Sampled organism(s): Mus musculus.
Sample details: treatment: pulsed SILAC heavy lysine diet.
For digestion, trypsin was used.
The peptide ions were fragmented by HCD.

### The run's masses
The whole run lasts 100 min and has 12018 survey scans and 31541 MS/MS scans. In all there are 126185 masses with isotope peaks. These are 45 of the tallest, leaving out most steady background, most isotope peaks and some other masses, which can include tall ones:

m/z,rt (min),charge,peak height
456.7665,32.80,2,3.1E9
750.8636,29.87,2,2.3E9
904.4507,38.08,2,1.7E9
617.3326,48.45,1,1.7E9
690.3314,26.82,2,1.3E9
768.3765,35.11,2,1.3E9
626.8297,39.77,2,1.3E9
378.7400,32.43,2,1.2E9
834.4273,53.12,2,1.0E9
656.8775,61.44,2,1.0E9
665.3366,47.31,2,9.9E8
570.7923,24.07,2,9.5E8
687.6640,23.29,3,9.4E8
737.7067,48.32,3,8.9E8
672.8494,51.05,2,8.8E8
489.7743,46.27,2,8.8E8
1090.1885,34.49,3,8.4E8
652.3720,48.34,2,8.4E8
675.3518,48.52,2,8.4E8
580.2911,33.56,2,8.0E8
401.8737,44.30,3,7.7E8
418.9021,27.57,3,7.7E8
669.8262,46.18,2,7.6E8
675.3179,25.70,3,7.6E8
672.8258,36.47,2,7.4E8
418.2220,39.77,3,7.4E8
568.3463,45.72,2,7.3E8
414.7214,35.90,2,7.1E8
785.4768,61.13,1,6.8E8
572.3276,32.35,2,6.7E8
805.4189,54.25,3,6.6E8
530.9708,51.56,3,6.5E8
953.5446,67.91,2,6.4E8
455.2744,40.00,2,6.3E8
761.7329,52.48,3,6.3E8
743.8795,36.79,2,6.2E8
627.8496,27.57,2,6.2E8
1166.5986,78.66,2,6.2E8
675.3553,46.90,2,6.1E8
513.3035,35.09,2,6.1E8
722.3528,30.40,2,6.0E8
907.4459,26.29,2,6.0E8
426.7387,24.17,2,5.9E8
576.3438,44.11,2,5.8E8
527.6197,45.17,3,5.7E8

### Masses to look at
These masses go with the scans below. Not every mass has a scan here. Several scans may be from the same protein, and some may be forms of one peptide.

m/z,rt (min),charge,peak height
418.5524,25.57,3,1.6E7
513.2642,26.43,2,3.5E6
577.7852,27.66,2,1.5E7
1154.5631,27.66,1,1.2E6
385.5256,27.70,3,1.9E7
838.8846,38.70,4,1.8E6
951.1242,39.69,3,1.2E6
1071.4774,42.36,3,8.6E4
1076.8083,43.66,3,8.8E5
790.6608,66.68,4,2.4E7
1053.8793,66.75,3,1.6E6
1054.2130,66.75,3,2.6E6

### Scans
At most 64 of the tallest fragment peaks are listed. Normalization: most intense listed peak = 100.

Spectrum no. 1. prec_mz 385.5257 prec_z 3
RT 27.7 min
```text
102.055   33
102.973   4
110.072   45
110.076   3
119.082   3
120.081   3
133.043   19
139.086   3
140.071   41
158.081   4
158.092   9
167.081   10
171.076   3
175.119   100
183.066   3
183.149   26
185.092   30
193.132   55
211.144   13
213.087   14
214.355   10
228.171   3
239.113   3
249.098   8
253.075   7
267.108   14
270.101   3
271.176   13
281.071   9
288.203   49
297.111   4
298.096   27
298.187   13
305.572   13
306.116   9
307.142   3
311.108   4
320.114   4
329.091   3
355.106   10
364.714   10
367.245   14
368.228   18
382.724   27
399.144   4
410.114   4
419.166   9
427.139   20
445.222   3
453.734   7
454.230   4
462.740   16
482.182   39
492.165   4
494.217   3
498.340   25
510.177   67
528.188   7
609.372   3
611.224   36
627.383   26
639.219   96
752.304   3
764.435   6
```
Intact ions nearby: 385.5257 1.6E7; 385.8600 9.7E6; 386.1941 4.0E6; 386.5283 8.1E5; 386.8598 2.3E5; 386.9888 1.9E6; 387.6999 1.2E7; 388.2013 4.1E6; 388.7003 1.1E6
Peak assignments:
102.055 a1
110.072 imm. H
133.043 imm. C(cam)
158.092 y1-NH3
175.119 y1
183.149 internal-LP-CO
193.132 y3++
211.144 internal-LP
213.087 b2-H2O
239.113 internal-HE-CO
249.098 internal-HE-H2O
267.108 internal-HE
270.101 internal-C[Carbamidomethyl]H-CO
271.176 y2-NH3
288.203 y2
298.096 internal-C[Carbamidomethyl]H
320.114 b5-H2O++
367.245 y3-H2O
368.228 y3-NH3
382.724 y6++
399.144 internal-TC[Carbamidomethyl]H
427.139 internal-C[Carbamidomethyl]HE
453.734 y7-H2O++
454.230 y7-NH3++
462.740 y7++
498.340 y4
510.177 b4-H2O
528.188 b4
609.372 y5-H2O
627.383 y5
639.219 b5-H2O
752.304 b6-H2O
764.435 y6
Top hit: ETC[Carbamidomethyl]HELPIR
Confidence in the match: 0.99
From: Collagen alpha-1(IX) chain (Col9a1, Q05722)

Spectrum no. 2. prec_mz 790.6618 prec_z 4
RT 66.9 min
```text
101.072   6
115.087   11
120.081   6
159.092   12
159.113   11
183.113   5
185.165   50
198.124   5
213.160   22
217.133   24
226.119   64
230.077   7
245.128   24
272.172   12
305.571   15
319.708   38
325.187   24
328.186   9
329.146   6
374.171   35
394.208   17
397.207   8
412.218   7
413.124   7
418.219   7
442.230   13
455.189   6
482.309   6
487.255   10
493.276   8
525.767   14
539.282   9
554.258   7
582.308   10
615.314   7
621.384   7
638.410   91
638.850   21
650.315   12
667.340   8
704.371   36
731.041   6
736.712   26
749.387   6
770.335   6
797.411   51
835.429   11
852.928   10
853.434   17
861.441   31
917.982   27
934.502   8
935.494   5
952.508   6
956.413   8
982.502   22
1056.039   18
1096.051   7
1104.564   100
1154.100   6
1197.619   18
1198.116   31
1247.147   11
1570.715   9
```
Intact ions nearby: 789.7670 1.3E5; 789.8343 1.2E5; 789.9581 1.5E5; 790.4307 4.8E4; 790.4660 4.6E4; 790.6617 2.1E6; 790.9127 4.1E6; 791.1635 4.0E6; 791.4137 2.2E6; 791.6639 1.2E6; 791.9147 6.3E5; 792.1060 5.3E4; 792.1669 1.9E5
Peak assignments:
101.072 imm. Q
120.081 imm. F
159.092 imm. W
185.165 a2
198.124 internal-PQ-CO
213.160 b2
217.133 internal-PF-CO
226.119 internal-PQ
230.077 internal-DN
245.128 internal-PF
272.172 y2
319.708 y5++
325.187 internal-PQV
328.186 b3
329.146 internal-VDN
374.171 internal-PFE
412.218 internal-PQVS
413.124 internal-HC[Carbamidomethyl]D
442.230 b4
455.189 internal-DNPQ
487.255 internal-PFEL
525.767 y8++
539.282 b5
582.308 y9++
615.314 internal-PFELQ
621.384 y5-NH3
638.410 y5
638.850 y10++
650.315 b6-NH3
667.340 b6
704.371 y11++
736.712 y17+++
749.387 b7-NH3
797.411 y12++
835.429 b8-H2O
852.928 y13-NH3++
853.434 b8
861.441 y13++
917.982 y14++
934.502 b9-H2O
935.494 b9-H2O M+1
952.508 b9
982.502 y15++
1056.039 y16++
1096.051 y17-NH3++
1104.564 y17++
1154.100 y18++
1197.619 y19++
1198.116 y19++ M+1
1247.147 y20++
Top hit: LVDNPQVSVPFELQWMLIHC[Carbamidomethyl]DPLRPR
Confidence in the match: 0.99
From: Collagen alpha-1(IX) chain (Col9a1, Q05722)

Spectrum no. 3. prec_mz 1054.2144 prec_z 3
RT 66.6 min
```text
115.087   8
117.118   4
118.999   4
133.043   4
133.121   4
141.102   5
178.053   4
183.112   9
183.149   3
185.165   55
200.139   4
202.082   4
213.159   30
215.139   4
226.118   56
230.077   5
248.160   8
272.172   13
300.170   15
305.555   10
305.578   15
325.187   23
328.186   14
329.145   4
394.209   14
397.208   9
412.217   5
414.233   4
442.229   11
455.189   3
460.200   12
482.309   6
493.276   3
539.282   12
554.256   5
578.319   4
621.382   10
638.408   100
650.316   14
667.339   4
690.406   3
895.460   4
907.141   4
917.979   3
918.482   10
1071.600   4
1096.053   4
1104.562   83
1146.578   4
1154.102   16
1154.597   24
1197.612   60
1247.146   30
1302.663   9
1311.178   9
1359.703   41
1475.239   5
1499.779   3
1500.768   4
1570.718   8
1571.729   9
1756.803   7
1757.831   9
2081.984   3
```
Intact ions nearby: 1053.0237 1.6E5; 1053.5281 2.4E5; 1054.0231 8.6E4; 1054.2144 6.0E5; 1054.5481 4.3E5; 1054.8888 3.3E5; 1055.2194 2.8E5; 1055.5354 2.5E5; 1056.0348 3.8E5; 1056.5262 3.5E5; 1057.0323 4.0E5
Peak assignments:
133.043 imm. C(cam)
185.165 a2
202.082 internal-DN-CO
213.159 b2
226.118 internal-PQ
230.077 internal-DN
272.172 y2
325.187 internal-PQV
328.186 b3
329.145 internal-VDN
412.217 internal-PQVS
414.233 a4
442.229 b4
455.189 internal-DNPQ
539.282 b5
621.382 y5-NH3
638.408 y5
650.316 b6-NH3
667.339 b6
895.460 y7-H2O
917.979 y14++
918.482 y14++ M+1
1096.053 y17-NH3++
1104.562 y17++
1146.578 y9-NH3
1154.102 y18++
1154.597 y18++ M+1
1197.612 y19++
1247.146 y20++
1302.663 y21-NH3++
1311.178 y21++
1359.703 y22++
Top hit: LVDNPQVSVPFELQWMLIHC[Carbamidomethyl]DPLRPR as its M+1 isotope
Confidence in the match: 0.90
From: Collagen alpha-1(IX) chain (Col9a1, Q05722)

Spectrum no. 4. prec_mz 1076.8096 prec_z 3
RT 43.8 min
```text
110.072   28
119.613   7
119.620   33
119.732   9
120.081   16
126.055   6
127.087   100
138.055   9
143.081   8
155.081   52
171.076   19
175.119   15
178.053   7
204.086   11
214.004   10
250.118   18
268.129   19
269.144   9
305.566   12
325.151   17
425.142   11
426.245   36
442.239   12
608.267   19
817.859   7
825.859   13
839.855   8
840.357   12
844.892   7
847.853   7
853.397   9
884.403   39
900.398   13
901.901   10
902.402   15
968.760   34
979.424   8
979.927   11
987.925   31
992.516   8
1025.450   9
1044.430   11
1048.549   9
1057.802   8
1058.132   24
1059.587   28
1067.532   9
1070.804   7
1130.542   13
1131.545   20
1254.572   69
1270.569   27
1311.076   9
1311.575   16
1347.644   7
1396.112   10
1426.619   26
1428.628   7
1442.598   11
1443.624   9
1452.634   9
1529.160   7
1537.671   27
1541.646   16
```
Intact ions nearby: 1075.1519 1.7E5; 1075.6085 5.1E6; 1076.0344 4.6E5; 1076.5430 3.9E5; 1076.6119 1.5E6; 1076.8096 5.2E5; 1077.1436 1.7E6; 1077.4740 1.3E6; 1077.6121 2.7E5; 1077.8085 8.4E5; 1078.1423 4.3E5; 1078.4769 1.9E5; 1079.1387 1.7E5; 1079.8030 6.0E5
Peak assignments:
110.072 imm. H
120.081 imm. F
127.087 a2
143.081 internal-P[Oxidation]G-CO
155.081 b2
171.076 internal-P[Oxidation]G
175.119 y1
250.118 b3-H2O
268.129 b3
325.151 b4
425.142 internal-HDGD
426.245 y4
608.267 b7
839.855 y15++
840.357 y15++ M+1
884.403 y8
901.901 b19++
902.402 b19++ M+1
987.925 b21++
1025.450 y30+++
1044.430 y9
1057.802 y31+++
1058.132 y31+++ M+1
1070.804 prec-H2O+++
1254.572 y11
1311.076 y25++
1311.575 y25++ M+1
1396.112 y27++
1426.619 y13
1443.624 y28-H2O++
1452.634 y28++
1529.160 y30-NH3++
1537.671 y30++
1541.646 y14
Top hit: GPP[Oxidation]GP[Oxidation]P[Oxidation]GPP[Oxidation]GP[Oxidation]SGTIGFHDGDPLC[Carbamidomethyl]PNSC[Carbamidomethyl]PPGR
Confidence in the match: 0.20
Not ruled out: GPP[Oxidation]GP[Oxidation]P[Oxidation]GP[Oxidation]P[Oxidation]GPSGTIGFHDGDPLC[Carbamidomethyl]PNSC[Carbamidomethyl]PPGR (0.20)
The site of the modification is ambiguous.
From: Collagen alpha-1(IX) chain (Col9a1, Q05722), if the peptide is right

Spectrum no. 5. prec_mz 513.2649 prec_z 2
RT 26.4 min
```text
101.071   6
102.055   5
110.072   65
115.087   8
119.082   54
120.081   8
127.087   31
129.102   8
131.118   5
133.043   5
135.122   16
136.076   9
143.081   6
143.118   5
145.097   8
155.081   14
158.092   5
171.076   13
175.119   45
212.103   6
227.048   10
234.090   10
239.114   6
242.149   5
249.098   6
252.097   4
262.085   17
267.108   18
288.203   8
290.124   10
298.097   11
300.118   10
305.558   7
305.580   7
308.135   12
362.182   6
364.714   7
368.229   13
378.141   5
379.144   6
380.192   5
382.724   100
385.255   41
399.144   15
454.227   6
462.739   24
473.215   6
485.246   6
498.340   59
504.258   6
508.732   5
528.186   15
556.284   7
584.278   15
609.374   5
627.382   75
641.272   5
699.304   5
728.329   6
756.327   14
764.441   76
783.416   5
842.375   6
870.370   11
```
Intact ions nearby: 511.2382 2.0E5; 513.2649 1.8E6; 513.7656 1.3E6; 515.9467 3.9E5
Against scan 1, the neutral mass is about 129.04 Da lighter. Shared peaks include scan 1's y1, y2, y4, y5, y6, y6++ and y7++. Shifted by that mass: scan 1's b4 to 399.144 (b3 here).
Peak assignments:
102.055 imm. E
110.072 imm. H
133.043 imm. C(cam)
158.092 y1-NH3
175.119 y1
234.090 a2
239.114 internal-HE-CO
249.098 internal-HE-H2O
262.085 b2
267.108 internal-HE
288.203 y2
298.097 internal-C[Carbamidomethyl]H
362.182 internal-HEL-H2O
368.229 y3-NH3
380.192 internal-HEL
382.724 y6++
385.255 y3
399.144 b3
454.227 y7-NH3++
462.739 y7++
498.340 y4
504.258 prec-H2O++
528.186 b4
609.374 y5-H2O
627.382 y5
641.272 b5
764.441 y6
Top hit: TC[Carbamidomethyl]HELPIR
Confidence in the match: 0.99
From: Collagen alpha-1(IX) chain (Col9a1, Q05722)

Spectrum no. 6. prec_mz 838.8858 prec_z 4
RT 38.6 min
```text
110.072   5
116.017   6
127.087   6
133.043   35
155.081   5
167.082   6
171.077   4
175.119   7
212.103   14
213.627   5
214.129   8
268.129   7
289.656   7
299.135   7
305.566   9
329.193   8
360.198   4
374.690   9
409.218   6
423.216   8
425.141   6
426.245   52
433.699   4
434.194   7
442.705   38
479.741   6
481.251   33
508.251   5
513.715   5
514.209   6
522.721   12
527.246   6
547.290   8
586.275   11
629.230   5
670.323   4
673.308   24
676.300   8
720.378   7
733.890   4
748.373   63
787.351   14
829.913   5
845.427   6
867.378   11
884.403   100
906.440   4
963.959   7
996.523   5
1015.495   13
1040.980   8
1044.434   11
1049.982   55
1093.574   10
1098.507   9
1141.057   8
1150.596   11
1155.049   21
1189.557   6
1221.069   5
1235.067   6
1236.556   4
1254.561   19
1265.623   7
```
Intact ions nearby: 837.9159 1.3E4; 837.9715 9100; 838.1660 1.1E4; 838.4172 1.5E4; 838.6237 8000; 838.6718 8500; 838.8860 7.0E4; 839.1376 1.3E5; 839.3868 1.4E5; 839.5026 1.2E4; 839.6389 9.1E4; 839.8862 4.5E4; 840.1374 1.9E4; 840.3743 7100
Peak assignments:
110.072 imm. H
127.087 internal-GP-CO
133.043 imm. C(cam)
155.081 internal-GP
171.077 internal-P[Oxidation]G
175.119 y1
212.103 internal-PN
213.627 y4++
214.129 b2
268.129 internal-GPP[Oxidation]
289.656 b6++
299.135 internal-PNS
329.193 y3
374.690 b8++
409.218 y4-NH3
423.216 b9++
425.141 internal-HDGD
426.245 y4
433.699 y8-H2O++
434.194 y8-NH3++
442.705 y8++
479.741 b10++
481.251 b5
508.251 b11++
513.715 y9-H2O++
514.209 y9-NH3++
522.721 y9++
586.275 y5
670.323 b15-H2O++
673.308 y6
676.300 y12-H2O++
720.378 a8
748.373 b8
787.351 y7
845.427 b9
867.378 y8-NH3
884.403 y8
906.440 b19++
963.959 b20++
1015.495 b11
1040.980 b22-H2O++
1044.434 y9
1049.982 b22++
1098.507 b23++
1155.049 b24++
1235.067 b25++
1236.556 y11-H2O
1254.561 y11
Top hit: RGPP[Oxidation]GPP[Oxidation]GPP[Oxidation]GPSGTIGFHDGDPLC[Carbamidomethyl]PNSC[Carbamidomethyl]PPGR
Confidence in the match: 0.70
From: Collagen alpha-1(IX) chain (Col9a1, Q05722), if the peptide is right

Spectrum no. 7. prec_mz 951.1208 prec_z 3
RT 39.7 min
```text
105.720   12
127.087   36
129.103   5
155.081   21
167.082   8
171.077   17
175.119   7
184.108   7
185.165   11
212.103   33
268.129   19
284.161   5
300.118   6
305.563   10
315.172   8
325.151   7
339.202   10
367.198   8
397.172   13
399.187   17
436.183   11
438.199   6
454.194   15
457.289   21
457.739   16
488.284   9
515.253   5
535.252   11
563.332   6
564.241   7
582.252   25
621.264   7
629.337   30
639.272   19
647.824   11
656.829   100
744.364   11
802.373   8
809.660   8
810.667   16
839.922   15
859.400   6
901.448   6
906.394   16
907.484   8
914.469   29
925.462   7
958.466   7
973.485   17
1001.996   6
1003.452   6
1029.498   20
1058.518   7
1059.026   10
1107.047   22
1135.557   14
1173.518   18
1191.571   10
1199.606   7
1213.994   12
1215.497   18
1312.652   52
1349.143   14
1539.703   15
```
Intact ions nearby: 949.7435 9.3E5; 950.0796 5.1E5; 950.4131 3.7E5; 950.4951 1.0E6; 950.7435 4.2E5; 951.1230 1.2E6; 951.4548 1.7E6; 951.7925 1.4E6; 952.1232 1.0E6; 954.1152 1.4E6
Peak assignments:
127.087 a2
129.103 y1-H2O
155.081 b2
171.077 internal-P[Oxidation]G
268.129 b3
284.161 y3-NH3
300.118 internal-P[Oxidation]GE
315.172 y6++
325.151 b4
367.198 internal-PP[Oxidation]GV
397.172 internal-PP[Oxidation]GE
399.187 internal-P[Oxidation]GID
436.183 b5-H2O
438.199 internal-P[Oxidation]GPP[Oxidation]G
454.194 b5
457.289 y4
457.739 y9++
515.253 y10++
535.252 internal-PP[Oxidation]GPP[Oxidation]G
564.241 b6-H2O
582.252 b6
621.264 b7-H2O
629.337 y6
639.272 b7
647.824 y13-H2O++
656.829 y13++
744.364 y7
839.922 y17++
906.394 b10
914.469 y9
973.485 y20++
1001.996 y21++
1003.452 b11
1029.498 y10
1058.518 y22++
1059.026 y22++ M+1
1107.047 y23++
1135.557 y24++
1173.518 b13
1199.606 y12
1312.652 y13
1349.143 y28++
1539.703 b17
Top hit: GPP[Oxidation]GEQGPP[Oxidation]GPP[Oxidation]GPP[Oxidation]GVP[Oxidation]GIDGIDGDRGPK
Confidence in the match: 0.75
From: Collagen alpha-1(IX) chain (Col9a1, Q05722), if the peptide is right

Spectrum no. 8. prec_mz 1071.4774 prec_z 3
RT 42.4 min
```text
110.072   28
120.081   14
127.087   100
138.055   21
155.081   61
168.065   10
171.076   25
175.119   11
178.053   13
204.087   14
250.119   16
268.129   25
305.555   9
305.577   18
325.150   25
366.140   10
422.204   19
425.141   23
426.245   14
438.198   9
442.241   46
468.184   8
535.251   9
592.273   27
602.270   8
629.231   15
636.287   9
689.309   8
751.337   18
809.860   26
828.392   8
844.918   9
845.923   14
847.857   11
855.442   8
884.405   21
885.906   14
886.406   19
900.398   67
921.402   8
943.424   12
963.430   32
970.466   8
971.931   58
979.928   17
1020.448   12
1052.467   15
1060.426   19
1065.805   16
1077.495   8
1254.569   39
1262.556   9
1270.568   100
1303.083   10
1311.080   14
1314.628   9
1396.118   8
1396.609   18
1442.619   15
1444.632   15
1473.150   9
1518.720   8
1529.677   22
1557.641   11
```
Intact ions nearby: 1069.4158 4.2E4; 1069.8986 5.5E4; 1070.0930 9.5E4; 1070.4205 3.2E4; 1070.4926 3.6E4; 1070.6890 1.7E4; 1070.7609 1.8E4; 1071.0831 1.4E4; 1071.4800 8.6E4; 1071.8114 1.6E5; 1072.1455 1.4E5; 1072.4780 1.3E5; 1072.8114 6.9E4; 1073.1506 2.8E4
Peak assignments:
110.072 imm. H
120.081 imm. F
127.087 a2
155.081 b2
171.076 internal-P[Oxidation]G
175.119 y1
250.119 b3-H2O
268.129 b3
325.150 b4
422.204 b5
425.141 internal-HDGD
438.198 internal-P[Oxidation]GPP[Oxidation]G
442.241 y4
535.251 b6
592.273 b7
602.270 y5
828.392 b18++
847.857 y15++
885.906 b19++
886.406 b19++ M+1
900.398 y8
971.931 b21++
1020.448 b22++
1052.467 y31+++
1060.426 y9
1065.805 prec-NH3+++
1262.556 b26++
1270.568 y11
1311.080 y25++
1314.628 b15
1396.118 y27++
1396.609 y27++ M+1
1442.619 y13
1444.632 y28++
1473.150 y29++
1518.720 b17
1529.677 y30++
1557.641 y14
Top hit: GPP[Oxidation]GPP[Oxidation]GPPGP[Oxidation]SGTIGFHDGDPLC[Carbamidomethyl]PNSC[Carbamidomethyl]P[Oxidation]PGR
Confidence in the match: 0.40
Not ruled out: GP[Oxidation]PGPP[Oxidation]GPP[Oxidation]GPSGTIGFHDGDPLC[Carbamidomethyl]PNSC[Carbamidomethyl]P[Oxidation]PGR (0.15); GP[Oxidation]PGPP[Oxidation]GPPGP[Oxidation]SGTIGFHDGDPLC[Carbamidomethyl]PNSC[Carbamidomethyl]PP[Oxidation]GR (0.15)
The site of the modification is ambiguous.
From: Collagen alpha-1(IX) chain (Col9a1, Q05722), if the peptide is right

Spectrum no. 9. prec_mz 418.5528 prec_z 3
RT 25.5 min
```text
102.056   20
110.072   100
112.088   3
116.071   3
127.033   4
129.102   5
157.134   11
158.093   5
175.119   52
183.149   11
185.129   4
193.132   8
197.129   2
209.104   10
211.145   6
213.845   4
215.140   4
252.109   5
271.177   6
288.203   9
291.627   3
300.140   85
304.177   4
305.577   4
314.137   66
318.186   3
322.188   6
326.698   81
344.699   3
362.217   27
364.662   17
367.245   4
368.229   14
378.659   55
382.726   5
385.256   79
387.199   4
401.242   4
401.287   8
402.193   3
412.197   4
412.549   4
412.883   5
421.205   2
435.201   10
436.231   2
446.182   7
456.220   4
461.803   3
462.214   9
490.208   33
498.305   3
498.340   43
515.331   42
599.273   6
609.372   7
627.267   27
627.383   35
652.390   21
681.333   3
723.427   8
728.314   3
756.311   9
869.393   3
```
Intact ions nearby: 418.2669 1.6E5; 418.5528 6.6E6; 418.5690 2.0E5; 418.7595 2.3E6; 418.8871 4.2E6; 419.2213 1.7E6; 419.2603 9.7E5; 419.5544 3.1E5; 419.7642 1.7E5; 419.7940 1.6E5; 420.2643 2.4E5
Relative to scan 1, this peptide measures about 99.08 Da heavier. The peaks in common include scan 1's y1, y2, y3++, y4, y5 and y6++. Shifted by that mass: that scan's b4 to 627.267 (b5 here).
Peak assignments:
102.056 imm. E
110.072 imm. H
112.088 imm. R-NH3
158.093 y1-NH3
175.119 y1
183.149 internal-LP-CO
193.132 y3++
211.145 internal-LP
271.177 y2-NH3
288.203 y2
314.137 b5++
367.245 y3-H2O
368.229 y3-NH3
378.659 b6++
382.726 y6++
385.256 y3
387.199 b3
412.549 prec-H2O+++
412.883 prec-H2O+++ M+1
435.201 b7++
462.214 a4
490.208 b4
498.340 y4
599.273 a5
609.372 y5-H2O
627.267 b5
627.383 y5
728.314 a6
756.311 b6
869.393 b7
Top hit: RETCHELPIR
Confidence in the match: 0.99
From: Collagen alpha-1(IX) chain (Col9a1, Q05722)

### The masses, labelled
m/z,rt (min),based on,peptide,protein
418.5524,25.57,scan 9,RETCHELPIR,Col9a1
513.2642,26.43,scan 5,TC[Carbamidomethyl]HELPIR,Col9a1
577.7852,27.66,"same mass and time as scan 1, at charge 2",ETC[Carbamidomethyl]HELPIR,Col9a1
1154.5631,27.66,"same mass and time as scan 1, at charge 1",ETC[Carbamidomethyl]HELPIR,Col9a1
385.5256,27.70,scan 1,ETC[Carbamidomethyl]HELPIR,Col9a1
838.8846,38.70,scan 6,RGPP[Oxidation]GPP[Oxidation]GPP[Oxidation]GPSGTIGFHDGDPLC[Carbamidomethyl]PNSC[Carbamidomethyl]PPGR (uncertain),"Col9a1, if the peptide is right"
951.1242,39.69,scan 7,GPP[Oxidation]GEQGPP[Oxidation]GPP[Oxidation]GPP[Oxidation]GVP[Oxidation]GIDGIDGDRGPK (uncertain),"Col9a1, if the peptide is right"
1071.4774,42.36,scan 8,GPP[Oxidation]GPP[Oxidation]GPPGP[Oxidation]SGTIGFHDGDPLC[Carbamidomethyl]PNSC[Carbamidomethyl]P[Oxidation]PGR (only a guess),"Col9a1, if the peptide is right"
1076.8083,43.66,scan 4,GPP[Oxidation]GP[Oxidation]P[Oxidation]GPP[Oxidation]GP[Oxidation]SGTIGFHDGDPLC[Carbamidomethyl]PNSC[Carbamidomethyl]PPGR (only a guess),"Col9a1, if the peptide is right"
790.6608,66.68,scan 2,LVDNPQVSVPFELQWMLIHC[Carbamidomethyl]DPLRPR,Col9a1
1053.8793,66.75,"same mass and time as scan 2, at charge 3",LVDNPQVSVPFELQWMLIHC[Carbamidomethyl]DPLRPR,Col9a1
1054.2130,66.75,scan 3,LVDNPQVSVPFELQWMLIHC[Carbamidomethyl]DPLRPR as its M+1 isotope,Col9a1

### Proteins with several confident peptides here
- Scans 1, 2, 3, 5 and 9: 4 peptides of Collagen alpha-1(IX) chain (Col9a1, Q05722). These scans cover residues 223-258 of its 921 residues. Scans 4, 6, 7 and 8 may belong here too.